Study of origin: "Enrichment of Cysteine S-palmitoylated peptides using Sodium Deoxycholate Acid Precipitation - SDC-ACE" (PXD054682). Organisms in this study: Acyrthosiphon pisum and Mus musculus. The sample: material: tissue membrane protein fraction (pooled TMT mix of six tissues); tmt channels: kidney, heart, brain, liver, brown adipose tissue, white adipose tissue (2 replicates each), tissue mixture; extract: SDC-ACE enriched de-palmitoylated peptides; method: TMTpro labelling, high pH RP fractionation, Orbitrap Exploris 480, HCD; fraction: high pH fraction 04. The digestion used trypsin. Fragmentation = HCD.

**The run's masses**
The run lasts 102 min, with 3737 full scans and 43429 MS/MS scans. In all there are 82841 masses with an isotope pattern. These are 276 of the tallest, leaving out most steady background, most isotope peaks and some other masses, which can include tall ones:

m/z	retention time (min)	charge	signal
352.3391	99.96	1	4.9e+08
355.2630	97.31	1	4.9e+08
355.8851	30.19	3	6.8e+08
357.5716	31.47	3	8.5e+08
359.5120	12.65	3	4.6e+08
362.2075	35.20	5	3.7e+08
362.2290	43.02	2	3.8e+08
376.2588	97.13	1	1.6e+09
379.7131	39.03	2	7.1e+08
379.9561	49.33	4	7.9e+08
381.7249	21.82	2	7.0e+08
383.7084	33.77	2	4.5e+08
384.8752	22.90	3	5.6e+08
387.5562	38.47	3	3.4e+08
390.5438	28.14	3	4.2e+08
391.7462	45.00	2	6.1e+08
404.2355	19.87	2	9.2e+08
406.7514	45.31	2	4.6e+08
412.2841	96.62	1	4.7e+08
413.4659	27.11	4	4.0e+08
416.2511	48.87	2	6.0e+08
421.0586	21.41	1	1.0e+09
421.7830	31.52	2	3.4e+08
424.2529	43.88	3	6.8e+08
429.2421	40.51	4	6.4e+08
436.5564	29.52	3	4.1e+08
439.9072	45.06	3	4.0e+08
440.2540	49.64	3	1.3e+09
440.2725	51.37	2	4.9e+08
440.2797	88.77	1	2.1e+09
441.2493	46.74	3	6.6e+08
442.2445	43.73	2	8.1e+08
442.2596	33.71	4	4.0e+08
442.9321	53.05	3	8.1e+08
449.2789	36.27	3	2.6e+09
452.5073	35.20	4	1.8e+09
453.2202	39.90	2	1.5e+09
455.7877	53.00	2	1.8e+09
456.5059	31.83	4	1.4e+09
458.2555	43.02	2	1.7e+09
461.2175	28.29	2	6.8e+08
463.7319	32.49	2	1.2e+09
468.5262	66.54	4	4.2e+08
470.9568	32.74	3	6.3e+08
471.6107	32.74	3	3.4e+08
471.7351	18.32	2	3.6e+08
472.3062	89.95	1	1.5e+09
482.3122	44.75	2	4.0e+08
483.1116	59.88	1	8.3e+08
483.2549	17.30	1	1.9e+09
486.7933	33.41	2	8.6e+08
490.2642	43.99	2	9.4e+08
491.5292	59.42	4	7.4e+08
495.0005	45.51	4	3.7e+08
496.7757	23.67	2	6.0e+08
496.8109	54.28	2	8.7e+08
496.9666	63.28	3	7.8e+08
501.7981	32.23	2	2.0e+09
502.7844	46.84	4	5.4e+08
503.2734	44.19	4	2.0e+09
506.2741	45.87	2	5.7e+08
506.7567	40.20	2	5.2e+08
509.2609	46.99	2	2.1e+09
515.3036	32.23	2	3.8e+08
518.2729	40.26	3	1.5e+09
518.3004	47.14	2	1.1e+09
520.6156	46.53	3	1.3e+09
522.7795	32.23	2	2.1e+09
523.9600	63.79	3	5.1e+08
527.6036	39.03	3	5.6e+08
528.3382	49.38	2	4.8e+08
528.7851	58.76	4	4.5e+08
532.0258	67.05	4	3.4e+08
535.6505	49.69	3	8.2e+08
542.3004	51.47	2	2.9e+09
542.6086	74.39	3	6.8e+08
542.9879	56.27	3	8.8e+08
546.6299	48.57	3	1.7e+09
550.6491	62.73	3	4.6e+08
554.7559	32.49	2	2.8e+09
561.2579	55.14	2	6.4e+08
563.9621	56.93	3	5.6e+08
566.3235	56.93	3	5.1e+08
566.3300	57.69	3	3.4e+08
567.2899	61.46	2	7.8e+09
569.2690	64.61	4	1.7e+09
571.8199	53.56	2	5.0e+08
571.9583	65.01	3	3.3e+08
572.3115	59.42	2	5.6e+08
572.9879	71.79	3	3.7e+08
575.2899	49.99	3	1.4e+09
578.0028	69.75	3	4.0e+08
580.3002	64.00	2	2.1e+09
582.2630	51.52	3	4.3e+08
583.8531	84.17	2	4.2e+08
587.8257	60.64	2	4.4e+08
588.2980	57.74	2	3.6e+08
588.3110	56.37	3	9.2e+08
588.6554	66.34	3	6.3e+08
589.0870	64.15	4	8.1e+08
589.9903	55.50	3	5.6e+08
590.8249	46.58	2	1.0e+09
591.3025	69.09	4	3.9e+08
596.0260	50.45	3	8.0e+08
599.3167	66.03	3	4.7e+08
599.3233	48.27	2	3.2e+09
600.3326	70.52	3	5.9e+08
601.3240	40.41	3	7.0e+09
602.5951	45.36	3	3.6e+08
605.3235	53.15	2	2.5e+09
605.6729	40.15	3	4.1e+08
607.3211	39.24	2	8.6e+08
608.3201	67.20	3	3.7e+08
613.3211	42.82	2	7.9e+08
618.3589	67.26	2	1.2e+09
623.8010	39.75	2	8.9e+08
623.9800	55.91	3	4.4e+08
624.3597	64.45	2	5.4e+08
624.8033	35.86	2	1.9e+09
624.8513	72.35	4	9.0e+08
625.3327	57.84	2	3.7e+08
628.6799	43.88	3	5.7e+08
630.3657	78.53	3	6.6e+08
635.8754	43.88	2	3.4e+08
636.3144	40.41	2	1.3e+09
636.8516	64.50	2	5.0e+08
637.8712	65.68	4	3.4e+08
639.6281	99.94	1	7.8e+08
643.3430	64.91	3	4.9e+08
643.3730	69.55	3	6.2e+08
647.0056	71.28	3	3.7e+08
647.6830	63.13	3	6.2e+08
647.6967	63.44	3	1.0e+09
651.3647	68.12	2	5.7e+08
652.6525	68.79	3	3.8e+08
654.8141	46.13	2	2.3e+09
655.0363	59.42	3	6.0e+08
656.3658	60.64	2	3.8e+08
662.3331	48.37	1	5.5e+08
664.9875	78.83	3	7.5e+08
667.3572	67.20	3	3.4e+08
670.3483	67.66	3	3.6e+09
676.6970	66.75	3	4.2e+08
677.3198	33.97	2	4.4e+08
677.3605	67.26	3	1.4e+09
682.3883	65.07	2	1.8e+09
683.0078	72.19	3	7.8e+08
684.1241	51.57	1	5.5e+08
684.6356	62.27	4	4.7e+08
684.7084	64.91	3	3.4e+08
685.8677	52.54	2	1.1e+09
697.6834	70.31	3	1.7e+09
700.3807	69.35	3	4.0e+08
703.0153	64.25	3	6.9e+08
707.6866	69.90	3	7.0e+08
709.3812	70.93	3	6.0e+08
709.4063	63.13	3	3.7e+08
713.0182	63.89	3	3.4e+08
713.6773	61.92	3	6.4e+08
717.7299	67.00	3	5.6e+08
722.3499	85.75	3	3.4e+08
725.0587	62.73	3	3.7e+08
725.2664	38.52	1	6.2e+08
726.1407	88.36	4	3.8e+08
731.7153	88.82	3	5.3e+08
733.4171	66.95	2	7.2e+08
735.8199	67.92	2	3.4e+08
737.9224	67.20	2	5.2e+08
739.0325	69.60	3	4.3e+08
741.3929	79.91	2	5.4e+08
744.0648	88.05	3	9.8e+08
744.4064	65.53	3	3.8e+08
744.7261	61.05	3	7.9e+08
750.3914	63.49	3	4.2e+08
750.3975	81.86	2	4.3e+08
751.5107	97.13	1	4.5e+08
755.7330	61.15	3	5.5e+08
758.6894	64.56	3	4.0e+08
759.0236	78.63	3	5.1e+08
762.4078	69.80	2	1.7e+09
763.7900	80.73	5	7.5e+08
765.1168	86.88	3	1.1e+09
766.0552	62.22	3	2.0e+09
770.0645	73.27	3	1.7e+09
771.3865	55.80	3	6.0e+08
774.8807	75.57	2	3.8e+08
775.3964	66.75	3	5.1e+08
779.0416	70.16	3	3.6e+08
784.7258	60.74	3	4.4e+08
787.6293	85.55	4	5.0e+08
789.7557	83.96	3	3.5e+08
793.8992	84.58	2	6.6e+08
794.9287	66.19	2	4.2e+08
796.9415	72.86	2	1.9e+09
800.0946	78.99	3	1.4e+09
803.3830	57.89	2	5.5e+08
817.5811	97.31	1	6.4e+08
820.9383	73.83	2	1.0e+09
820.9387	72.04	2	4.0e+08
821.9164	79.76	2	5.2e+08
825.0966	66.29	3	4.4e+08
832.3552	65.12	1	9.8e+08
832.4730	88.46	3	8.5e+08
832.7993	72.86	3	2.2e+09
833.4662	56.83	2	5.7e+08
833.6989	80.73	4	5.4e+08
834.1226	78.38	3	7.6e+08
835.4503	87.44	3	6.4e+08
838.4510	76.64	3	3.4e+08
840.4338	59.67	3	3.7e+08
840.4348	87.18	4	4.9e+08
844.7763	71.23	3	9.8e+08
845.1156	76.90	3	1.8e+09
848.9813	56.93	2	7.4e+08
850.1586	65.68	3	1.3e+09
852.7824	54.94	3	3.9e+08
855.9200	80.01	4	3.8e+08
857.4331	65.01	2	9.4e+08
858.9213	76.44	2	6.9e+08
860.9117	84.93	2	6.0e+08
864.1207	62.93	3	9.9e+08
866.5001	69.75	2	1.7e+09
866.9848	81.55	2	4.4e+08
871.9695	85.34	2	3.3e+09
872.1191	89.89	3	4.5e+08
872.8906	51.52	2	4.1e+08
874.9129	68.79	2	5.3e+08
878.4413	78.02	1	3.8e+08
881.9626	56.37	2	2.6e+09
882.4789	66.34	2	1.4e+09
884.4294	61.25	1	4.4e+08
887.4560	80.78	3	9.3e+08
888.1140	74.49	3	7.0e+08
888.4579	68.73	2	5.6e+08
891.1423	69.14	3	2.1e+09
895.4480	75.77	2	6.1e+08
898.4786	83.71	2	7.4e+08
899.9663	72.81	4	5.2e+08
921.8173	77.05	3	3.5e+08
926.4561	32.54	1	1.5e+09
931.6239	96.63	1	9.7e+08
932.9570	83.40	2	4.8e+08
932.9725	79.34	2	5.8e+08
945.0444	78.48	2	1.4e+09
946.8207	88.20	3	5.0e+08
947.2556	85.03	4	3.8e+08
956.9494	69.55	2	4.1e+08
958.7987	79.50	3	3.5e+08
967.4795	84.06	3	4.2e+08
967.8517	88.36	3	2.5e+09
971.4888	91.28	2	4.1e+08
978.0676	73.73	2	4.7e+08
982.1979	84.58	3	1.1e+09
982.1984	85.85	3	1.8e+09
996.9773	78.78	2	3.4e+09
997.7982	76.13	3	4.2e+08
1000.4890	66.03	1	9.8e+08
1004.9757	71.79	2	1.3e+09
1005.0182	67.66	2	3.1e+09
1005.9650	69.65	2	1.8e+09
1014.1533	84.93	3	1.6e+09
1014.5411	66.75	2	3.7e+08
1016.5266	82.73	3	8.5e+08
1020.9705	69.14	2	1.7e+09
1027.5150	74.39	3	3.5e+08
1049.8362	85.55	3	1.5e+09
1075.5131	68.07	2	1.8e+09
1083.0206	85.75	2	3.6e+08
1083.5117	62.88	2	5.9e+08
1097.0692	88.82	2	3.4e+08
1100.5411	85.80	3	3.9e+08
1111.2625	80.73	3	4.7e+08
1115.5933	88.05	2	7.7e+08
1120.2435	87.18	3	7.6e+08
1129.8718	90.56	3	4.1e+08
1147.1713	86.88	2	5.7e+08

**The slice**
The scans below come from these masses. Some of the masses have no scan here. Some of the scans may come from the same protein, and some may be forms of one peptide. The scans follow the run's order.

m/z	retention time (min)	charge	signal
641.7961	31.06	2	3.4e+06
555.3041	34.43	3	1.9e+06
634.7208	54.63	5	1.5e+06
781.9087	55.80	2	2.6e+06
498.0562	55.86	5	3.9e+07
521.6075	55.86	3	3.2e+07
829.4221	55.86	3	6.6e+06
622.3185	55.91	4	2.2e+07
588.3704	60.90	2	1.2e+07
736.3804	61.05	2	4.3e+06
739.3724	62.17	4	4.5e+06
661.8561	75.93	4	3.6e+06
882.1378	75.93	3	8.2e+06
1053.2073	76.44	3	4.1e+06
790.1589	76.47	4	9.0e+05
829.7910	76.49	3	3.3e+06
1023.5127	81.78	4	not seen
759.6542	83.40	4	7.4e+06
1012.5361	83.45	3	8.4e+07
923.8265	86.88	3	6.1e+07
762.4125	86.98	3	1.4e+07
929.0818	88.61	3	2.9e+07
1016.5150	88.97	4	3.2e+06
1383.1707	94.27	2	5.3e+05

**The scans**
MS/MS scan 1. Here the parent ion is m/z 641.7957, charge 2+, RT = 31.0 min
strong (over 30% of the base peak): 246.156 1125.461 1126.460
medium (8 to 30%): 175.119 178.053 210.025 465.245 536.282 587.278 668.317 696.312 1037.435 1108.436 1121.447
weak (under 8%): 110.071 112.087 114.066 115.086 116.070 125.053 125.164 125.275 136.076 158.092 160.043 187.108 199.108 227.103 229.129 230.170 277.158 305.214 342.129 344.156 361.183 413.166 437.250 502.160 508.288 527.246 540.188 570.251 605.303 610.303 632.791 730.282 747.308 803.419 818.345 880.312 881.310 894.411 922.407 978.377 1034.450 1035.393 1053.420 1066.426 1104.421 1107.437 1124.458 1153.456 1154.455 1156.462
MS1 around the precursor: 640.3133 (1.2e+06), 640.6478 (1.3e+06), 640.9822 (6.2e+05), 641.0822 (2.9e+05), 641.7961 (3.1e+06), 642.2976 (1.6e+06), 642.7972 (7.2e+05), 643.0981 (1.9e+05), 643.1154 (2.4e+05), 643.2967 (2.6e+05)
What it could be:
1) [TMTpro]-C[Carbamidomethyl]AC[Carbamidomethyl]PEDAR | 0.99
Annotated peaks: 112.087 = immonium R-NH3; 158.092 = y1-NH3; 175.119 = y1; 199.108 = internal PE-CO; 227.103 = internal PE; 229.129 = y2-NH3; 246.156 = y2; 305.214 = intact tag; 342.129 = internal PED; 344.156 = y3-NH3; 361.183 = y3; 413.166 = internal PEDA; 437.250 = a1; 465.245 = b1; 502.160 = internal C[Carbamidomethyl]PED; 508.288 = a2; 536.282 = b2; 570.251 = y5-NH3; 587.278 = y5; 632.791 = parent-H2O^2; 668.317 = a3; 696.312 = b3; 730.282 = y6-NH3; 747.308 = y6; 818.345 = y7; 894.411 = a5; 922.407 = b5; 1037.435 = b6

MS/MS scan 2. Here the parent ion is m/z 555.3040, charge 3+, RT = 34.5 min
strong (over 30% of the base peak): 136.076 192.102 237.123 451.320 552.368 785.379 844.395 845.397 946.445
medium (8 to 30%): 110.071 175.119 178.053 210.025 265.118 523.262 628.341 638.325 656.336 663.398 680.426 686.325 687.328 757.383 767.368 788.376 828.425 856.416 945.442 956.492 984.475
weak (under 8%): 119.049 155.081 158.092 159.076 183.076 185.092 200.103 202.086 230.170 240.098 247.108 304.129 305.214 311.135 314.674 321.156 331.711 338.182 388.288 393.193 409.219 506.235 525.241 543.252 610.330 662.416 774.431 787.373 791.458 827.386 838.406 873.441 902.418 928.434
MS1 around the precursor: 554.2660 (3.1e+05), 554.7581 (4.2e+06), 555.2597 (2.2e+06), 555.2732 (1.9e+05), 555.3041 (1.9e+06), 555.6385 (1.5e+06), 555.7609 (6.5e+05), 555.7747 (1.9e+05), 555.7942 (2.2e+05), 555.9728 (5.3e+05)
What it could be:
1) EAREGLEAQQTK[TMTpro] | 0.99
Annotated peaks: 183.076 = b2-H2O; 305.214 = intact tag; 331.711 = y3-H2O^2; 393.193 = b7^2; 451.320 = y1; 525.241 = b5-H2O; 543.252 = b5; 552.368 = y2; 628.341 = a6; 638.325 = b6-H2O; 656.336 = b6; 662.416 = y3-H2O; 663.398 = y3-NH3; 680.426 = y3; 757.383 = a7; 767.368 = b7-H2O; 785.379 = b7; 791.458 = y4-NH3; 828.425 = a8; 838.406 = b8-H2O; 856.416 = b8; 984.475 = b9

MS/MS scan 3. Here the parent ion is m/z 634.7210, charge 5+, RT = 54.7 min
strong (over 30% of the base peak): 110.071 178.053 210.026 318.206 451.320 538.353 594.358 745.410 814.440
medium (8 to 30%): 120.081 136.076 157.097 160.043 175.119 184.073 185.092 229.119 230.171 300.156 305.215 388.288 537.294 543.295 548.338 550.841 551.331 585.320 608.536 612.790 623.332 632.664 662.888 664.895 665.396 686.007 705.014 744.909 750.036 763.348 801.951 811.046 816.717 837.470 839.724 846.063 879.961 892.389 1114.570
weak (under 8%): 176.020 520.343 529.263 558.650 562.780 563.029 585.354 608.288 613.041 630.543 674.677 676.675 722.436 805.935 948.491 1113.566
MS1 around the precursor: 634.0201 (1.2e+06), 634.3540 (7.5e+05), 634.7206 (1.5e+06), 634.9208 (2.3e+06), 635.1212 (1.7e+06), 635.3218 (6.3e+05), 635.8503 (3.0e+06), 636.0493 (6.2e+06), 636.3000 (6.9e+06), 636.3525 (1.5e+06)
What it could be:
1) [TMTpro]-AVGRLEAVSHTSDMHC[Carbamidomethyl]GYGDSPSK[TMTpro] | 0.99
Annotated peaks: 110.071 = immonium H; 136.076 = immonium Y; 157.097 = internal VG; 185.092 = internal SP; 300.156 = internal EAV; 305.215 = intact tag; 318.206 = y3^2; 451.320 = y1; 520.343 = y2-H2O; 538.353 = y2; 543.295 = b13^3; 550.841 = b8^2; 585.354 = b9-H2O^2; 594.358 = b9^2; 632.664 = b15^3; 662.888 = b10^2; 686.007 = b16^3; 705.014 = b17^3; 722.436 = y4; 763.348 = y11-NH3^2; 805.935 = b13-NH3^2; 814.440 = b13^2; 816.717 = b20^3; 837.470 = y5; 879.961 = b14^2; 948.491 = b15^2; 1114.570 = y8

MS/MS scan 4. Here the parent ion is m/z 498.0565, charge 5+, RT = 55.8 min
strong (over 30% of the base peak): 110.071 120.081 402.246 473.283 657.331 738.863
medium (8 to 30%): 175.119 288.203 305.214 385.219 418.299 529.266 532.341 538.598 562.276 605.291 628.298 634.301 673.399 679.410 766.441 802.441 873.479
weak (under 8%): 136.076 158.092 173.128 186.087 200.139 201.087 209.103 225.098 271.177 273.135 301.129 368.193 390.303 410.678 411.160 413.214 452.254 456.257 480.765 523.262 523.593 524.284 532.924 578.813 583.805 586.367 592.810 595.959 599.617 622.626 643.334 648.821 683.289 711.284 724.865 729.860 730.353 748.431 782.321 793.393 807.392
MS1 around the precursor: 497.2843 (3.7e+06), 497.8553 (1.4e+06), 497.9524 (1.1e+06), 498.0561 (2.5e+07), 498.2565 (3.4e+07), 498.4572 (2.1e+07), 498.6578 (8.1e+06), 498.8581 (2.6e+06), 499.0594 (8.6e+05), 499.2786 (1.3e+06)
What it could be:
1) [TMTpro]-LNFSHGSHEYHAESIANIR | 0.99
Annotated peaks: 110.071 = immonium H; 120.081 = immonium F; 136.076 = immonium Y; 158.092 = y1-NH3; 175.119 = y1; 186.087 = internal AN; 201.087 = internal AE; 209.103 = internal HA; 225.098 = internal SH; 271.177 = y2-NH3; 273.135 = internal YH-CO; 288.203 = y2; 301.129 = internal YH; 305.214 = intact tag; 385.219 = y3-NH3; 390.303 = a1; 402.246 = y3; 411.160 = internal GSHE; 418.299 = b1; 452.254 = b5^2; 456.257 = y4-NH3; 473.283 = y4; 480.765 = b6^2; 524.284 = b7^2; 532.341 = b2; 538.598 = b11^3; 562.276 = b12^3; 583.805 = b8-H2O^2; 586.367 = y5; 592.810 = b8^2; 605.291 = b13^3; 634.301 = b14^3; 648.821 = b9-NH3^2; 657.331 = b9^2; 673.399 = y6; 679.410 = b3; 729.860 = b10-H2O^2; 730.353 = b10-NH3^2; 738.863 = b10^2; 748.431 = b4-H2O; 766.441 = b4; 802.441 = y7; 807.392 = b11^2; 873.479 = y8

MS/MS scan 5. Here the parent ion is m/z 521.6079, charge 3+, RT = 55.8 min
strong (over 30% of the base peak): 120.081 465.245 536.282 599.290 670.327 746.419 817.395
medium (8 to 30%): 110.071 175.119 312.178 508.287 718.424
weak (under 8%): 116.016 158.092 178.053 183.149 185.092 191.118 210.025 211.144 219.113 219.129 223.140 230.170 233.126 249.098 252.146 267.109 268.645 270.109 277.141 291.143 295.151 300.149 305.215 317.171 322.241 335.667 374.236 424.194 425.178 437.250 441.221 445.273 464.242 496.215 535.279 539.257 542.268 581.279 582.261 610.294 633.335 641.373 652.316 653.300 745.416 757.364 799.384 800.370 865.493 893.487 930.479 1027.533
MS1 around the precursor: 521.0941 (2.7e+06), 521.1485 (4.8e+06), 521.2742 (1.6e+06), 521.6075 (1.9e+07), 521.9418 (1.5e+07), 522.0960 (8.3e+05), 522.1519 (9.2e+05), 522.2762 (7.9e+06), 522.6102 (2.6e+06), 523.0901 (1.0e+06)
What it could be:
1) [TMTpro]-C[Carbamidomethyl]APLFAGTEHR | 0.99
Annotated peaks: 110.071 = immonium H; 120.081 = immonium F; 158.092 = y1-NH3; 175.119 = y1; 183.149 = internal PL-CO; 191.118 = internal FA-CO; 211.144 = internal PL; 219.113 = internal FA; 249.098 = internal EH-H2O; 267.109 = internal EH; 291.143 = y5-H2O^2; 295.151 = y2-NH3; 300.149 = y5^2; 305.215 = intact tag; 312.178 = y2; 335.667 = y6^2; 424.194 = y3-NH3; 425.178 = internal GTEH; 437.250 = a1; 441.221 = y3; 465.245 = b1; 508.287 = a2; 536.282 = b2; 542.268 = y4; 581.279 = y5-H2O; 582.261 = y5-NH3; 599.290 = y5; 633.335 = b3; 652.316 = y6-H2O; 653.300 = y6-NH3; 670.327 = y6; 718.424 = a4; 746.419 = b4; 799.384 = y7-H2O; 800.370 = y7-NH3; 817.395 = y7; 865.493 = a5; 893.487 = b5; 930.479 = y8; 1027.533 = y9

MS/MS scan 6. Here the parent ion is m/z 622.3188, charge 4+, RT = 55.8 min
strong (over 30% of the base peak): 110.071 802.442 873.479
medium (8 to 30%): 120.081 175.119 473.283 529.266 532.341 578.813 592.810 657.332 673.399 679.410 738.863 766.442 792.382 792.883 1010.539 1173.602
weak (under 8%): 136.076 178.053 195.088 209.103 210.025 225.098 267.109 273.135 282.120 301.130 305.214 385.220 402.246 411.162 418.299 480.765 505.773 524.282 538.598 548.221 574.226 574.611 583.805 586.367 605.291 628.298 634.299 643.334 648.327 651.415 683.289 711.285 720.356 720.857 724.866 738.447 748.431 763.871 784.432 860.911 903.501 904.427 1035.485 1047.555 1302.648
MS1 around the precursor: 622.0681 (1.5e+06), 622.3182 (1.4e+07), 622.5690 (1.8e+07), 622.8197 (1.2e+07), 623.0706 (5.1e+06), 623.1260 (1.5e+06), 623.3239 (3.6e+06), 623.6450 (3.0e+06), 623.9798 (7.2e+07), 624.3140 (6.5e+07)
Same neutral mass as scan 4, in a different charge state and at about the same time. Recurring here: scan 4's b14^3, y1, y3, y4, y5, y6, y7 and y8.
What it could be:
1) [TMTpro]-LNFSHGSHEYHAESIANIR | 0.99
Annotated peaks: 110.071 = immonium H; 120.081 = immonium F; 136.076 = immonium Y; 175.119 = y1; 195.088 = internal HG; 209.103 = internal HA; 225.098 = internal SH; 267.109 = internal HE; 273.135 = internal YH-CO; 282.120 = internal SHG; 301.130 = internal YH; 305.214 = intact tag; 385.220 = y3-NH3; 402.246 = y3; 411.162 = internal GSHE; 418.299 = b1; 473.283 = y4; 480.765 = b6^2; 505.773 = y9^2; 524.282 = b7^2; 532.341 = b2; 538.598 = b11^3; 583.805 = b8-H2O^2; 586.367 = y5; 592.810 = b8^2; 605.291 = b13^3; 634.299 = b14^3; 648.327 = b9-H2O^2; 651.415 = a3; 657.332 = b9^2; 673.399 = y6; 679.410 = b3; 720.356 = y12^2; 720.857 = y12^2 M+1; 738.447 = a4; 738.863 = b10^2; 748.431 = b4-H2O; 763.871 = y13^2; 766.442 = b4; 784.432 = y7-H2O; 792.382 = y14^2; 792.883 = y14^2 M+1; 802.442 = y7; 860.911 = y15^2; 873.479 = y8; 903.501 = b5; 904.427 = y16^2; 1010.539 = y9; 1047.555 = b7; 1173.602 = y10; 1302.648 = y11

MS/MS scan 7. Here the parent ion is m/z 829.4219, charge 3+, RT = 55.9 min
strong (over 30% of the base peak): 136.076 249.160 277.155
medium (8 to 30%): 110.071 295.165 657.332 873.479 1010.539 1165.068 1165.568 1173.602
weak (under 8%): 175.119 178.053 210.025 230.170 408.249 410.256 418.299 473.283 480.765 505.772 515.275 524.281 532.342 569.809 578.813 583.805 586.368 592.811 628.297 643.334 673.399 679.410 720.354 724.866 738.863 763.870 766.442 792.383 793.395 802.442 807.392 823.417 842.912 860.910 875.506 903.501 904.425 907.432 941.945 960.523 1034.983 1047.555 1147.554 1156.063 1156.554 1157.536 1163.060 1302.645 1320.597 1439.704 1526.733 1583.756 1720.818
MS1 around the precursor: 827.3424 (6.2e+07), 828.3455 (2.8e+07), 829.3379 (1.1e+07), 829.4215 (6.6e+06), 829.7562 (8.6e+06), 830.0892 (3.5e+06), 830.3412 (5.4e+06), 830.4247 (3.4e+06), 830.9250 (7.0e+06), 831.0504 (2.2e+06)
The same neutral mass as scan 6, in a different charge state and at about the same time. Shared peaks include that scan's y9^2, y10, y11, y12^2, y13^2, y14^2, y15^2 and y16^2.
What it could be:
1) [TMTpro]-LNFSHGSHEYHAESIANIR | 0.99
Annotated peaks: 110.071 = immonium H; 136.076 = immonium Y; 175.119 = y1; 418.299 = b1; 473.283 = y4; 480.765 = b6^2; 505.772 = y9^2; 515.275 = b7-H2O^2; 524.281 = b7^2; 532.342 = b2; 583.805 = b8-H2O^2; 586.368 = y5; 592.811 = b8^2; 657.332 = b9^2; 673.399 = y6; 679.410 = b3; 720.354 = y12^2; 738.863 = b10^2; 763.870 = y13^2; 766.442 = b4; 792.383 = y14^2; 802.442 = y7; 807.392 = b11^2; 823.417 = parent-H2O^3; 842.912 = b12^2; 860.910 = y15^2; 873.479 = y8; 875.506 = a5; 903.501 = b5; 904.425 = y16^2; 907.432 = b13^2; 941.945 = b14-H2O^2; 960.523 = b6; 1010.539 = y9; 1034.983 = y18^2; 1047.555 = b7; 1173.602 = y10; 1302.645 = y11; 1439.704 = y12; 1526.733 = y13; 1583.756 = y14; 1720.818 = y15

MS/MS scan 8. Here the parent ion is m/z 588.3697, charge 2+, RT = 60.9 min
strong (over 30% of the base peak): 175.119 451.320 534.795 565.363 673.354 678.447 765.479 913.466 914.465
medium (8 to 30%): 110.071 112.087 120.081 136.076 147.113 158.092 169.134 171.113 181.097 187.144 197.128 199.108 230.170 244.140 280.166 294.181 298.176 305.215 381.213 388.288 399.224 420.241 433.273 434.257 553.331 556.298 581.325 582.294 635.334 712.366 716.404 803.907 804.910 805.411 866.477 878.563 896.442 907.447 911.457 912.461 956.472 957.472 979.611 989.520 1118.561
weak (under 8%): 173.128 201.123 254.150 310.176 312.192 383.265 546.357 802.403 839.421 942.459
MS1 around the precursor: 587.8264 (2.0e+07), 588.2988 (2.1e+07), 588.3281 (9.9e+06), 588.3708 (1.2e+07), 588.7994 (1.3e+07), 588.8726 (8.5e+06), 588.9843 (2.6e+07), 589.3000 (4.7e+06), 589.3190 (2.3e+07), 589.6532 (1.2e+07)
What it could be:
1) VPTISINK[TMTpro] | 0.99
Annotated peaks: 169.134 = a2; 197.128 = b2; 280.166 = b3-H2O; 294.181 = internal PTI-H2O; 298.176 = b3; 305.215 = intact tag; 312.192 = internal PTI; 399.224 = internal PTIS; 451.320 = y1; 565.363 = y2; 678.447 = y3; 765.479 = y4; 878.563 = y5; 979.611 = y6

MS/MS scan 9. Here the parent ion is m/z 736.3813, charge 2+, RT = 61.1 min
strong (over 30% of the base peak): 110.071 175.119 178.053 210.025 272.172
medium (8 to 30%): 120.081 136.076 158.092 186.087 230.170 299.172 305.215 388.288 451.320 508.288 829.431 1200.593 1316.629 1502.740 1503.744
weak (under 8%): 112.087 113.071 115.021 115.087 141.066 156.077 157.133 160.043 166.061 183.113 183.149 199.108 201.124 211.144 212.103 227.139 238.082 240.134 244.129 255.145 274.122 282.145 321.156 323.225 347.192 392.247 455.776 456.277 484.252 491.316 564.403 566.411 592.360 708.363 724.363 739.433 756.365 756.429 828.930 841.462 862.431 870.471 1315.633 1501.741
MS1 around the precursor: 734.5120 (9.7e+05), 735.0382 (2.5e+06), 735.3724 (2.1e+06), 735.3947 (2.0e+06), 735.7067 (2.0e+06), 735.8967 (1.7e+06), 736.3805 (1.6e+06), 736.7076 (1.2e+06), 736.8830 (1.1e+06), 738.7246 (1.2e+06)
What it could be:
1) [TMTpro]-SVTFMGTGDPR | 0.99
Annotated peaks: 112.087 = immonium R-NH3; 120.081 = immonium F; 158.092 = y1-NH3; 175.119 = y1; 255.145 = y2-NH3; 272.172 = y2; 305.215 = intact tag; 392.247 = b1; 491.316 = b2; 592.360 = b3; 739.433 = b4; 870.471 = b5; 1200.593 = b9

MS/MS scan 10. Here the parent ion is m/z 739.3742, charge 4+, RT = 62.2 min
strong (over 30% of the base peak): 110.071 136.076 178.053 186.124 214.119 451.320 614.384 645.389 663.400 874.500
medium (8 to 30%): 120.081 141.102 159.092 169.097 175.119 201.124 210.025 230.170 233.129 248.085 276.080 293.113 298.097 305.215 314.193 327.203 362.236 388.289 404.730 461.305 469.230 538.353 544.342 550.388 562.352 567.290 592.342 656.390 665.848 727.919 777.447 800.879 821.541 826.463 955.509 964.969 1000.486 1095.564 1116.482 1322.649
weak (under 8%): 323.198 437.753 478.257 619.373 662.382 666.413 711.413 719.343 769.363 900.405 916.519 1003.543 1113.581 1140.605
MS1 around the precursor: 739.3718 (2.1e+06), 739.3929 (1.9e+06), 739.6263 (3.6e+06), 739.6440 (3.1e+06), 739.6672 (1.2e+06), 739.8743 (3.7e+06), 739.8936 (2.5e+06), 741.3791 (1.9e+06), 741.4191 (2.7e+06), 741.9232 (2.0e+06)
What it could be:
1) [TMTpro]-GVTTYEASIQYHC[Carbamidomethyl]HEPYYK[TMTpro] | 0.99
Annotated peaks: 110.071 = immonium H; 136.076 = immonium Y; 201.124 = internal VT; 293.113 = internal YE; 298.097 = internal HC[Carbamidomethyl]; 305.215 = intact tag; 362.236 = b1; 437.753 = y4^2; 451.320 = y1; 461.305 = b2; 544.342 = b3-H2O; 562.352 = b3; 614.384 = y2; 645.389 = b4-H2O; 663.400 = b4; 719.343 = y8^2; 777.447 = y3; 800.879 = y9^2; 826.463 = b5; 874.500 = y4; 955.509 = b6; 964.969 = y12^2; 1000.486 = y13^2; 1003.543 = y5; 1095.564 = b8-H2O; 1113.581 = b8; 1140.605 = y6

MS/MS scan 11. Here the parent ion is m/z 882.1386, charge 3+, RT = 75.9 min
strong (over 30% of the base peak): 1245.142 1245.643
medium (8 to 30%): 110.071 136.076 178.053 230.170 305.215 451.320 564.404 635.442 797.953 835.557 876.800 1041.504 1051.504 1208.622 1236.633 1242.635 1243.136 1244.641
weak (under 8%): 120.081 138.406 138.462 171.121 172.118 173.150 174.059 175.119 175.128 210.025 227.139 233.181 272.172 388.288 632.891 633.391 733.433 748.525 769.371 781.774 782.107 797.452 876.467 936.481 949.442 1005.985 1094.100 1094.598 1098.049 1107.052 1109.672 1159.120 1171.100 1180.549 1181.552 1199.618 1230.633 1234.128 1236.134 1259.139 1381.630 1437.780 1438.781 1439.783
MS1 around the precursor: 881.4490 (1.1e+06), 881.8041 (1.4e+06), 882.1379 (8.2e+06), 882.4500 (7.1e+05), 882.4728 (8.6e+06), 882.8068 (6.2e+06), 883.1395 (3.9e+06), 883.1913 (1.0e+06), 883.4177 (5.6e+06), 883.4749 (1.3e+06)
What it could be:
1) [Acetyl]-MESNK[TMTpro]DEAERC[Carbamidomethyl]ISIALK[TMTpro] | 0.99
Annotated peaks: 174.059 = b1; 305.215 = intact tag; 451.320 = y1; 564.404 = y2; 632.891 = y8^2; 633.391 = y8^2 M+1; 635.442 = y3; 748.525 = y4; 797.452 = y11^2; 797.953 = y11^2 M+1; 835.557 = y5; 876.467 = parent-NH3^3; 876.800 = parent-NH3^3 M+1; 936.481 = b5; 1051.504 = b6; 1180.549 = b7; 1181.552 = b7 M+1

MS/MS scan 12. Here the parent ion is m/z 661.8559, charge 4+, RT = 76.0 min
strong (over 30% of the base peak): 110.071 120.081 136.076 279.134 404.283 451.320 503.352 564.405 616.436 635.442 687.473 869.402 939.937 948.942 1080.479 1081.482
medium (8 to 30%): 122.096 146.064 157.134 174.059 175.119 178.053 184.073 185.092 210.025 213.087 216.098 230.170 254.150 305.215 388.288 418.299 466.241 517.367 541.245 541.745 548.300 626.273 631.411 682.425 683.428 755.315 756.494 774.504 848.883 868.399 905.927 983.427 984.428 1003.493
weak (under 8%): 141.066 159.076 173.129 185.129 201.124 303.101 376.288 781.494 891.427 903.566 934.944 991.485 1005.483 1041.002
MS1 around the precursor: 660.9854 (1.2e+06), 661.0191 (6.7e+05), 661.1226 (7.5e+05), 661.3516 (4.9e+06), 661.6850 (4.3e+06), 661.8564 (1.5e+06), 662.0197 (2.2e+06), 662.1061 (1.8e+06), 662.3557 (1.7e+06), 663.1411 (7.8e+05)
The same neutral mass as scan 11, at another charge and at about the same time. The peaks in common include that scan's b1, y1, y2 and y3.
What it could be:
1) [Acetyl]-MESNK[TMTpro]DEAERC[Carbamidomethyl]ISIALK[TMTpro] | 0.90
Annotated peaks: 146.064 = a1; 174.059 = b1; 303.101 = b2; 305.215 = intact tag; 451.320 = y1; 564.405 = y2; 635.442 = y3; 848.883 = b11^2; 939.937 = b13-H2O^2; 948.942 = b13^2; 1005.483 = b14^2; 1041.002 = b15^2
Probable second peptide in the scan: [TMTpro]-VVLASQPDLEC[Carbamidomethyl]GFSR (3+, m/z 661.35): 175.119 = y1; 466.241 = y4; 503.352 = b2; 616.436 = b3; 626.273 = y5; 687.473 = b4; 755.315 = y6; 774.504 = b5; 868.399 = y7; 983.427 = y8; 1080.479 = y9

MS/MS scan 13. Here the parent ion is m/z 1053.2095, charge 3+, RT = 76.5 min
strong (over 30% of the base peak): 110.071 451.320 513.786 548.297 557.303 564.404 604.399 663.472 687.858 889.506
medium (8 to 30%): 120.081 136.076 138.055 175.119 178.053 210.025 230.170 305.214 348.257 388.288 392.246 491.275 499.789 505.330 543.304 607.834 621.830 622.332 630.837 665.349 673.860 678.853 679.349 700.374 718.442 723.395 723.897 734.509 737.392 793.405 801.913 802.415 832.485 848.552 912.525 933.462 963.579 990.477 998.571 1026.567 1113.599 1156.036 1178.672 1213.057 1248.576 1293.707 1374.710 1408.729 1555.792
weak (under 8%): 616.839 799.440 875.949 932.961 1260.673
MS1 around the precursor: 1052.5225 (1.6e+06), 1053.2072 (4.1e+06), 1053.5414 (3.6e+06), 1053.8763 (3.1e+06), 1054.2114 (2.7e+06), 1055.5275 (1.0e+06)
What it could be:
1) [TMTpro]-SIVNNGHSFNVEFDDSQDNAVLK[TMTpro] | 0.99
Annotated peaks: 110.071 = immonium H; 120.081 = immonium F; 305.214 = intact tag; 392.246 = b1; 451.320 = y1; 505.330 = b2; 513.786 = b7^2; 548.297 = b8-H2O^2; 557.303 = b8^2; 564.404 = y2; 604.399 = b3; 621.830 = b9-H2O^2; 622.332 = b9-H2O^2 M+1; 630.837 = b9^2; 663.472 = y3; 678.853 = b10-H2O^2; 679.349 = b10-NH3^2; 687.858 = b10^2; 718.442 = b4; 734.509 = y4; 737.392 = b11^2; 793.405 = b12-NH3^2; 801.913 = b12^2; 802.415 = b12^2 M+1; 832.485 = b5; 848.552 = y5; 889.506 = b6; 932.961 = b14^2; 933.462 = b14^2 M+1; 963.579 = y6; 990.477 = b15^2; 998.571 = a7; 1026.567 = b7; 1113.599 = b8; 1178.672 = y8; 1260.673 = b9; 1293.707 = y9; 1374.710 = b10; 1408.729 = y10; 1555.792 = y11

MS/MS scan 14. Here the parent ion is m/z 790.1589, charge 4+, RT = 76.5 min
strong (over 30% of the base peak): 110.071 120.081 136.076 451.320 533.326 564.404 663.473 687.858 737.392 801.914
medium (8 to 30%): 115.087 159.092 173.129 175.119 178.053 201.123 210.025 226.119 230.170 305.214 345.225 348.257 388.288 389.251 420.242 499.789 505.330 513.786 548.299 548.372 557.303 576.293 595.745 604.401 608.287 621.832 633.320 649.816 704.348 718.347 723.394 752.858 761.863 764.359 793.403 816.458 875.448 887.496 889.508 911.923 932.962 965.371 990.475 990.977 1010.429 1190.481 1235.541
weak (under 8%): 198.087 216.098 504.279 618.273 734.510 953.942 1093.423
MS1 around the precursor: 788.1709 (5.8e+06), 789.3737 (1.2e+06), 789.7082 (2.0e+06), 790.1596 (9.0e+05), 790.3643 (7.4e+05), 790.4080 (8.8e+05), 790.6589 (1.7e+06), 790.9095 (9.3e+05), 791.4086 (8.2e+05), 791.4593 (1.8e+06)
Same neutral mass as scan 13, in a different charge state and at about the same time. The peaks in common include scan 13's b11^2, b12^2, b14^2, b15^2, y1, y2, y3 and y4.
What it could be:
1) [TMTpro]-SIVNNGHSFNVEFDDSQDNAVLK[TMTpro] | 0.99
Annotated peaks: 110.071 = immonium H; 120.081 = immonium F; 198.087 = internal SQ-H2O; 216.098 = internal SQ; 305.214 = intact tag; 451.320 = y1; 505.330 = b2; 513.786 = b7^2; 548.299 = b8-H2O^2; 557.303 = b8^2; 564.404 = y2; 604.401 = b3; 621.832 = b9-H2O^2; 663.473 = y3; 687.858 = b10^2; 734.510 = y4; 737.392 = b11^2; 793.403 = b12-NH3^2; 801.914 = b12^2; 875.448 = b13^2; 889.508 = b6; 932.962 = b14^2; 990.475 = b15^2; 990.977 = b15^2 M+1

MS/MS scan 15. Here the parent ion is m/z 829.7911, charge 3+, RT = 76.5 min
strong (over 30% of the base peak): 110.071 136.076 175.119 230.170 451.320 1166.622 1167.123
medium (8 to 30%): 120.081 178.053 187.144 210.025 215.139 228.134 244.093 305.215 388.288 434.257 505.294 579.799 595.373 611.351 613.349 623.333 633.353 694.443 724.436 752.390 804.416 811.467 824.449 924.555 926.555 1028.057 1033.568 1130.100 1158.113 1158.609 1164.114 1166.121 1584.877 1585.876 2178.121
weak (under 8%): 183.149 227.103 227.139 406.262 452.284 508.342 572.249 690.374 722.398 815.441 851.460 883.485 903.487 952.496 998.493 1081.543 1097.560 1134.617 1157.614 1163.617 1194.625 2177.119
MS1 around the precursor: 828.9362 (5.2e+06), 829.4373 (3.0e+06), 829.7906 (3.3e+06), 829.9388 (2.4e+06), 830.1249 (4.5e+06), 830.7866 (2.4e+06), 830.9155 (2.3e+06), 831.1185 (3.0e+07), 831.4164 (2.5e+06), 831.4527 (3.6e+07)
What it could be:
1) [TMTpro]-EAQGNVTEAEK[TMTpro]VFMVAR | 0.99
Annotated peaks: 120.081 = immonium F; 175.119 = y1; 305.215 = intact tag; 406.262 = a1; 434.257 = b1; 505.294 = b2; 623.333 = y5; 633.353 = b3; 690.374 = b4; 722.398 = y6; 804.416 = b5; 883.485 = b11^2; 903.487 = b6; 1584.877 = y11; 1585.876 = y11 M+1

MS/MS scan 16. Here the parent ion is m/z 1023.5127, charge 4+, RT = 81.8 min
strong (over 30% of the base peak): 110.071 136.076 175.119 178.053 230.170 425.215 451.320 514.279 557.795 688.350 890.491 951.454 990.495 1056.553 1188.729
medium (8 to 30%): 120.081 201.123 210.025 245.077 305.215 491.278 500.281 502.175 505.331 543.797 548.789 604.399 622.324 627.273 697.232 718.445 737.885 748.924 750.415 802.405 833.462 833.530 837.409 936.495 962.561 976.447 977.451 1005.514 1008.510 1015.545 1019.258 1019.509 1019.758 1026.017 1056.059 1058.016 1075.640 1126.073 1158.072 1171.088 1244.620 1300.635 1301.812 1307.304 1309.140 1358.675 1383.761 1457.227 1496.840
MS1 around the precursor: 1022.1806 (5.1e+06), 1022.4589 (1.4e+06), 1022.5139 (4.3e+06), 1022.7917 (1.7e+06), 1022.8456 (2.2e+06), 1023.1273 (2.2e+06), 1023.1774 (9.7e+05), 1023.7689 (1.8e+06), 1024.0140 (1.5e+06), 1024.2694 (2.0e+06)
Relative to scan 13, this peptide measures about 933.42 Da heavier. Shared peaks include scan 13's b2, b3 and b4.
What it could be:
1) [TMTpro]-SIVNN[Deamidated]GHSFNVEFDDSQDNAVLK[TMTpro]GGPLSDSYR | 0.98
Annotated peaks: 110.071 = immonium H; 120.081 = immonium F; 136.076 = immonium Y; 175.119 = y1; 201.123 = internal LS; 305.215 = intact tag; 425.215 = y3; 505.331 = b2; 514.279 = b7^2; 548.789 = b8-H2O^2; 557.795 = b8^2; 604.399 = b3; 622.324 = b9-H2O^2; 627.273 = y5; 688.350 = b10^2; 718.445 = b4; 737.885 = b11^2; 748.924 = y11^2; 802.405 = b12^2; 833.462 = b5; 837.409 = y7; 890.491 = b6; 951.454 = y9; 1019.258 = parent-NH3^4; 1019.509 = parent-NH3^4 M+1; 1019.758 = parent-NH3^4 M+2; 1056.059 = y17^2; 1056.553 = y17^2 M+1; 1171.088 = y19^2; 1244.620 = y20^2; 1300.635 = y21-NH3^2; 1309.140 = y21^2; 1358.675 = y22^2; 1383.761 = y10; 1496.840 = y11

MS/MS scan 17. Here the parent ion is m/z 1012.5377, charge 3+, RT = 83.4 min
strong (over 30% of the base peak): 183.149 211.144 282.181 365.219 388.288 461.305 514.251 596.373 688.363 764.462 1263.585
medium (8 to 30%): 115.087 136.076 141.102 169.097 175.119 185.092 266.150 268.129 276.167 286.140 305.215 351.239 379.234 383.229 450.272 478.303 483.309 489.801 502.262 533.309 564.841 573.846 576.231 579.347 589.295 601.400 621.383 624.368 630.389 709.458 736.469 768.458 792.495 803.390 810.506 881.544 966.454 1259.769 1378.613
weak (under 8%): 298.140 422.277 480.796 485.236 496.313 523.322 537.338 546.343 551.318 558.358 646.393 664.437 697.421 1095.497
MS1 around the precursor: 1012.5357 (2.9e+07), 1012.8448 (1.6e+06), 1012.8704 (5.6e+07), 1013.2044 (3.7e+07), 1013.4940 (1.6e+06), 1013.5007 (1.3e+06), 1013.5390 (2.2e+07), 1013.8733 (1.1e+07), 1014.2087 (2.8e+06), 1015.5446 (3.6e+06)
What it could be:
1) YK[TMTpro]PAPLATLPSTLDPAEYDVSPETR | 0.99
Annotated peaks: 136.076 = immonium Y; 141.102 = internal PA-CO; 169.097 = internal PA; 175.119 = y1; 183.149 = internal PL-CO; 185.092 = internal PS; 211.144 = internal PL; 266.150 = internal PAP; 268.129 = internal PST-H2O; 276.167 = y2; 282.181 = internal APL; 286.140 = internal PST; 298.140 = internal PAE; 305.215 = intact tag; 379.234 = internal PAPL; 383.229 = internal PLAT; 450.272 = internal PAPLA; 485.236 = y4-NH3; 496.313 = internal PLATL; 502.262 = y4; 514.251 = internal PSTLD; 523.322 = b7^2; 551.318 = internal PAPLAT; 564.841 = b8-H2O^2; 573.846 = b8^2; 576.231 = internal PAEYD; 579.347 = b2-NH3; 589.295 = y5; 596.373 = b2; 601.400 = internal K[TMTpro]PA; 621.383 = b9-H2O^2; 630.389 = b9^2; 688.363 = y6; 736.469 = a4; 764.462 = b4; 803.390 = y7; 966.454 = y8; 1095.497 = y9; 1259.769 = b9; 1263.585 = y11; 1378.613 = y12

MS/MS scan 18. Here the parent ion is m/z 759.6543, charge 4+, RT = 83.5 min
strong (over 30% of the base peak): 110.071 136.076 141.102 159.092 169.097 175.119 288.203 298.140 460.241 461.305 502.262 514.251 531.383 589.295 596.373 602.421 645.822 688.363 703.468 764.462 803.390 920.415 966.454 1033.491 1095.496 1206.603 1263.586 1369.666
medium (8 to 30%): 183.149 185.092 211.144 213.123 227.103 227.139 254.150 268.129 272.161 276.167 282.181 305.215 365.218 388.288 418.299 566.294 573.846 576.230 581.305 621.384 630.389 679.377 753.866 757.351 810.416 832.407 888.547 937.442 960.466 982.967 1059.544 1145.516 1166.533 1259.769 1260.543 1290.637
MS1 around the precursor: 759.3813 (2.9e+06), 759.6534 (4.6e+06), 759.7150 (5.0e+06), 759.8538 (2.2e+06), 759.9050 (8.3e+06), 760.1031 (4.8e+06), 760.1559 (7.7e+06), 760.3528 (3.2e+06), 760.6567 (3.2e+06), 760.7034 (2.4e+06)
Same neutral mass as scan 17, at another charge and at about the same time. Shared peaks include scan 17's y2, y4, y5, y6, y7, y8, y9 and y11.
What it could be:
1) YK[TMTpro]PAPLATLPSTLDPAEYDVSPETR | 0.99
Annotated peaks: 136.076 = immonium Y; 175.119 = y1; 276.167 = y2; 282.181 = internal APL; 298.140 = internal PAE; 305.215 = intact tag; 502.262 = y4; 514.251 = internal PSTLD; 573.846 = b8^2; 576.230 = internal PAEYD; 589.295 = y5; 596.373 = b2; 621.384 = b9-H2O^2; 630.389 = b9^2; 688.363 = y6; 764.462 = b4; 803.390 = y7; 966.454 = y8; 1095.496 = y9; 1166.533 = y10; 1259.769 = b9; 1263.586 = y11

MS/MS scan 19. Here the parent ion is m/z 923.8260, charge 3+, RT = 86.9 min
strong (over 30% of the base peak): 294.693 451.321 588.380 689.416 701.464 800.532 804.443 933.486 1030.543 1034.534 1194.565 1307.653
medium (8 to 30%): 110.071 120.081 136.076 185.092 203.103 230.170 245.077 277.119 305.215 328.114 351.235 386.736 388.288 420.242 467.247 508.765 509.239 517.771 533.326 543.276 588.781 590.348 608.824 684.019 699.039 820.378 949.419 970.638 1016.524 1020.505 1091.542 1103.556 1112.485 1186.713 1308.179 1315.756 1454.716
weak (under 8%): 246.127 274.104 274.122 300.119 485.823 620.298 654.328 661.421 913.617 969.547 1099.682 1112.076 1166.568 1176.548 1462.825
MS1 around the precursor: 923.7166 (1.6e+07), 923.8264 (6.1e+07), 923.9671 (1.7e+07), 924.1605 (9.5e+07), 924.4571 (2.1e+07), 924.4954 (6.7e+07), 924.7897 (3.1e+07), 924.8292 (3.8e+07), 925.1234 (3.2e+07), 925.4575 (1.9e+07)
What it could be:
1) [TMTpro]-DLGVDETC[Carbamidomethyl]LFESEGLVLHK[TMTpro] | 0.99
Annotated peaks: 110.071 = immonium H; 120.081 = immonium F; 245.077 = internal DE; 246.127 = internal C[Carbamidomethyl]L-CO; 274.104 = internal SEG; 274.122 = internal C[Carbamidomethyl]L; 277.119 = internal FE; 294.693 = y2^2; 305.215 = intact tag; 351.235 = y3^2; 420.242 = b1; 451.321 = y1; 485.823 = y6^2; 533.326 = b2; 588.380 = y2; 590.348 = b3; 661.421 = a4; 689.416 = b4; 701.464 = y3; 800.532 = y4; 804.443 = b5; 913.617 = y5; 933.486 = b6; 970.638 = y6; 1016.524 = b7-H2O; 1034.534 = b7; 1099.682 = y7; 1166.568 = a8; 1176.548 = b8-H2O; 1186.713 = y8; 1194.565 = b8; 1307.653 = b9; 1315.756 = y9; 1454.716 = b10; 1462.825 = y10

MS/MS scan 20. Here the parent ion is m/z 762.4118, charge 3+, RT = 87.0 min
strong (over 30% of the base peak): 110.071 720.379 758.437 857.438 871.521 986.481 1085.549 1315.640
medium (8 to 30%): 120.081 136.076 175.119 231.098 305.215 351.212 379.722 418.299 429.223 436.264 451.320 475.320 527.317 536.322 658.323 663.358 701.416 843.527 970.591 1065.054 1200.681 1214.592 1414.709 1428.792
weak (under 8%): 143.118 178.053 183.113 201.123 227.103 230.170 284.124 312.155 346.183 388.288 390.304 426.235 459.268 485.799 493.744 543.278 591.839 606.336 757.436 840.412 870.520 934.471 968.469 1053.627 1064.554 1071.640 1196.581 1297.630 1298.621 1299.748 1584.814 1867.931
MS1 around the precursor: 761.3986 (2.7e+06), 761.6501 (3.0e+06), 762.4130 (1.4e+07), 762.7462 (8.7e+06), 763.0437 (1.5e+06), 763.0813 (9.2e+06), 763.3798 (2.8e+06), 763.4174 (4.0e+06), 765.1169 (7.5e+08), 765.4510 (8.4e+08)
What it could be:
1) [TMTpro]-IGPEGLVTEVEHGGFLGNR | 0.99
Annotated peaks: 110.071 = immonium H; 120.081 = immonium F; 175.119 = y1; 183.113 = internal VT-H2O; 201.123 = internal VT; 227.103 = internal PE; 231.098 = internal TE; 284.124 = internal GPE; 305.215 = intact tag; 346.183 = y3; 390.304 = a1; 418.299 = b1; 429.223 = y8^2; 459.268 = y4; 475.320 = b2; 493.744 = y9^2; 543.278 = y10^2; 606.336 = y5; 658.323 = y12^2; 663.358 = y6; 701.416 = b4; 720.379 = y7; 758.437 = b5; 840.412 = y8-NH3; 843.527 = a6; 857.438 = y8; 871.521 = b6; 934.471 = y18^2; 968.469 = y9-H2O; 970.591 = b7; 986.481 = y9; 1053.627 = b8-H2O; 1071.640 = b8; 1085.549 = y10; 1196.581 = y11-H2O; 1200.681 = b9; 1214.592 = y11; 1297.630 = y12-H2O; 1298.621 = y12-NH3; 1299.748 = b10; 1315.640 = y12; 1414.709 = y13; 1428.792 = b11; 1584.814 = y15; 1867.931 = y18

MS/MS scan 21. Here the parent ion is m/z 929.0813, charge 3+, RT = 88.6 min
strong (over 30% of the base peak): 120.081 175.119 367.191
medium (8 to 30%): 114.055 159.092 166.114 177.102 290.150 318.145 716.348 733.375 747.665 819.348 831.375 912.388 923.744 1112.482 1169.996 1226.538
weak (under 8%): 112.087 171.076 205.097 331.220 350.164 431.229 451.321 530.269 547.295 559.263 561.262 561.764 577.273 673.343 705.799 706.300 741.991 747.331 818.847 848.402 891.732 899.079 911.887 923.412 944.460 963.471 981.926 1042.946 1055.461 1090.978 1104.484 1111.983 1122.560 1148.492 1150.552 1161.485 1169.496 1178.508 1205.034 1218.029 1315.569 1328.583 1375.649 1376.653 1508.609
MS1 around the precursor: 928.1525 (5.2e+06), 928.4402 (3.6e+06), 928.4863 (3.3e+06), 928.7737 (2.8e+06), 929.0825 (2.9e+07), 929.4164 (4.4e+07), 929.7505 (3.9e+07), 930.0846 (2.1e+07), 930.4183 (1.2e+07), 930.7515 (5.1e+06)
What it could be:
1) [Acetyl]-AGFLDNFRWPEC[Carbamidomethyl]EC[Carbamidomethyl]IDWSERR | 0.99
Annotated peaks: 112.087 = immonium R-NH3; 114.055 = b1; 120.081 = immonium F; 159.092 = immonium W; 166.114 = y2^2; 171.076 = b2; 175.119 = y1; 177.102 = internal GF-CO; 205.097 = internal GF; 290.150 = a3; 318.145 = b3; 331.220 = y2; 367.191 = y5^2; 431.229 = b4; 530.269 = y4-NH3; 547.295 = y4; 559.263 = internal WSER; 561.262 = y8^2; 561.764 = y8^2 M+1; 705.799 = y10^2; 706.300 = y10^2 M+1; 716.348 = y5-NH3; 733.375 = y5; 818.847 = y12^2; 819.348 = y12^2 M+1; 831.375 = y6-NH3; 848.402 = y6; 911.887 = y13^2; 912.388 = y13^2 M+1; 923.412 = parent-NH3^3; 923.744 = parent-NH3^3 M+1; 944.460 = y7-NH3; 963.471 = b8; 1104.484 = y8-NH3; 1111.983 = y16-NH3^2; 1169.496 = y17-NH3^2; 1375.649 = b11; 1376.653 = b11 M+1

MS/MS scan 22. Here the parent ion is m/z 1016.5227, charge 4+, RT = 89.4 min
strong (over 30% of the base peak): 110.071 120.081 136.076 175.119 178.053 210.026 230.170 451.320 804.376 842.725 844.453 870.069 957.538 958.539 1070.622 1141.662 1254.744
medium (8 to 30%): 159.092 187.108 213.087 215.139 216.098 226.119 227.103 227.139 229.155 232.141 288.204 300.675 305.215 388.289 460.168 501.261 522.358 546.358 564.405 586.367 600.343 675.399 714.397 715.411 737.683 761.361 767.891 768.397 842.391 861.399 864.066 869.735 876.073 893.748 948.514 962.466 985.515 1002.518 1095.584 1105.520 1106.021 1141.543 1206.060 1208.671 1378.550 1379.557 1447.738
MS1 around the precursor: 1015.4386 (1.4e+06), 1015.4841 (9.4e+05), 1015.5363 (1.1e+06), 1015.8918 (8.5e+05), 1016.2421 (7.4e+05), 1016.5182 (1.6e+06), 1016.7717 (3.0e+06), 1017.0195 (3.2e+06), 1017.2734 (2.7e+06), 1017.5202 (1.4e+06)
What it could be:
1) [TMTpro]-SAHLC[Carbamidomethyl]QPEGIHIC[Carbamidomethyl]DGTEAENTAILALLEEQGLIR | 0.90
Annotated peaks: 110.071 = immonium H; 175.119 = y1; 288.204 = y2; 300.675 = b3^2; 305.215 = intact tag; 501.261 = b6^2; 586.367 = y5; 600.343 = b3; 715.411 = y6; 767.891 = b11^2; 768.397 = b11^2 M+1; 844.453 = y7; 957.538 = y8; 958.539 = y8 M+1; 1070.622 = y9; 1105.520 = b17^2; 1106.021 = b17^2 M+1; 1141.662 = y10; 1254.744 = y11

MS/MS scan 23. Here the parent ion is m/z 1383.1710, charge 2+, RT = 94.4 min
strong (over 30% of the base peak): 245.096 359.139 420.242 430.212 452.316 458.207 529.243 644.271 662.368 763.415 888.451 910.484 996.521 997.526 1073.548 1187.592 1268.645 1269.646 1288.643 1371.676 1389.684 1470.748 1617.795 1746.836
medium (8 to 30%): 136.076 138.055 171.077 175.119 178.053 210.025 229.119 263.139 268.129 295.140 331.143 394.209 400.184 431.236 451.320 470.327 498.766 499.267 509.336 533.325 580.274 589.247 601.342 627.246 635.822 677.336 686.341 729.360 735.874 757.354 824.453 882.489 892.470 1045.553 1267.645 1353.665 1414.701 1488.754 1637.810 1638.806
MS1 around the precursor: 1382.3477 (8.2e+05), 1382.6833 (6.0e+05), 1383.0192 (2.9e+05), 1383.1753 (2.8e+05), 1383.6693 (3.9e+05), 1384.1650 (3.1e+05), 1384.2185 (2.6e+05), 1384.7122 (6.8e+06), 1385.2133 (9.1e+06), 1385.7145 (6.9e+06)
What it could be:
1) [TMTpro]-DIETFYNTTVEEMPM[Oxidation]NVADLI | 0.98
Annotated peaks: 136.076 = immonium Y; 359.139 = internal PM[Oxidation]N; 400.184 = internal NVAD; 420.242 = b1; 458.207 = internal PM[Oxidation]NV; 529.243 = internal PM[Oxidation]NVA; 533.325 = b2; 644.271 = internal PM[Oxidation]NVAD; 662.368 = b3; 763.415 = b4; 824.453 = y8-CH4SO; 882.489 = a5; 888.451 = y8; 892.470 = b5-H2O; 910.484 = b5; 1045.553 = a6; 1073.548 = b6; 1187.592 = b7; 1288.643 = b8; 1371.676 = b9-H2O; 1389.684 = b9; 1470.748 = b10-H2O; 1488.754 = b10; 1617.795 = b11; 1746.836 = b12

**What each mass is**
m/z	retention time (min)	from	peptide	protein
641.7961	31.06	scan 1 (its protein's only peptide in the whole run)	[TMTpro]-C[Carbamidomethyl]AC[Carbamidomethyl]PEDAR	Fbxl8 (rests on one peptide)
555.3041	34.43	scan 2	EAREGLEAQQTK[TMTpro]	Ccdc51
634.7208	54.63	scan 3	[TMTpro]-AVGRLEAVSHTSDMHC[Carbamidomethyl]GYGDSPSK[TMTpro]	Cap1
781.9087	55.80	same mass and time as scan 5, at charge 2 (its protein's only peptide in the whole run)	[TMTpro]-C[Carbamidomethyl]APLFAGTEHR	Ryr1 (rests on one peptide)
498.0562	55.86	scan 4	[TMTpro]-LNFSHGSHEYHAESIANIR	Pklr
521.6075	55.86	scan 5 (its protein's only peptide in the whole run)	[TMTpro]-C[Carbamidomethyl]APLFAGTEHR	Ryr1 (rests on one peptide)
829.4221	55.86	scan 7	[TMTpro]-LNFSHGSHEYHAESIANIR	Pklr
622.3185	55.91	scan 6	[TMTpro]-LNFSHGSHEYHAESIANIR	Pklr
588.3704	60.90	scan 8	VPTISINK[TMTpro]	Cap1 (or a close relative)
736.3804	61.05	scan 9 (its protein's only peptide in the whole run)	[TMTpro]-SVTFMGTGDPR	Entpd3 (rests on one peptide)
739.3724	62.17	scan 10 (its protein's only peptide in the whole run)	[TMTpro]-GVTTYEASIQYHC[Carbamidomethyl]HEPYYK[TMTpro]	C1ra (or a close relative) (rests on one peptide)
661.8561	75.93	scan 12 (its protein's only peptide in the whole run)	[Acetyl]-MESNK[TMTpro]DEAERC[Carbamidomethyl]ISIALK[TMTpro]	Dnajb12 (rests on one peptide)
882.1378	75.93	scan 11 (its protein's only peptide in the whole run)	[Acetyl]-MESNK[TMTpro]DEAERC[Carbamidomethyl]ISIALK[TMTpro]	Dnajb12 (rests on one peptide)
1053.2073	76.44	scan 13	[TMTpro]-SIVNNGHSFNVEFDDSQDNAVLK[TMTpro]	Ca2
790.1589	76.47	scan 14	[TMTpro]-SIVNNGHSFNVEFDDSQDNAVLK[TMTpro]	Ca2
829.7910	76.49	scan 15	[TMTpro]-EAQGNVTEAEK[TMTpro]VFMVAR	Ccdc51
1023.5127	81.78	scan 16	[TMTpro]-SIVNN[Deamidated]GHSFNVEFDDSQDNAVLK[TMTpro]GGPLSDSYR	Ca2
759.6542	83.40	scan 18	YK[TMTpro]PAPLATLPSTLDPAEYDVSPETR	Ndufb4
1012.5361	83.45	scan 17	YK[TMTpro]PAPLATLPSTLDPAEYDVSPETR	Ndufb4
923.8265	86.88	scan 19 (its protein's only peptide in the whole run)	[TMTpro]-DLGVDETC[Carbamidomethyl]LFESEGLVLHK[TMTpro]	Gas2 (rests on one peptide)
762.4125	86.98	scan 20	[TMTpro]-IGPEGLVTEVEHGGFLGNR	Pklr
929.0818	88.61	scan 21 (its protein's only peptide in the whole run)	[Acetyl]-AGFLDNFRWPEC[Carbamidomethyl]EC[Carbamidomethyl]IDWSERR	Tmem50b (rests on one peptide)
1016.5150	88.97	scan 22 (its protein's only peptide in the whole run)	[TMTpro]-SAHLC[Carbamidomethyl]QPEGIHIC[Carbamidomethyl]DGTEAENTAILALLEEQGLIR	Pck2 (rests on one peptide)
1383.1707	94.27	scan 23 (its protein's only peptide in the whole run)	[TMTpro]-DIETFYNTTVEEMPM[Oxidation]NVADLI	Eif4a2 (rests on one peptide)

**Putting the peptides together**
- Scans 2 and 15: 2 peptides of Mitochondrial potassium channel (Ccdc51, Q3URS9). These scans cover residues 94-110 and 115-126 of its 406 residues.
- Scans 3 and 8: 2 peptides of Adenylyl cyclase-associated protein 1 (Cap1, P40124). These scans cover residues 14-37 and 404-411 of its 474 residues. 1 of the peptides could also come from a close relative.
- Scans 4, 6, 7 and 20: 2 peptides of Pyruvate kinase PKLR (Pklr, P53657). These scans cover residues 117-135 and 231-249 of its 574 residues.
- Scans 13, 14 and 16: 2 peptides of Carbonic anhydrase 2 (Ca2, P00920). These scans cover residues 58-89 of its 260 residues.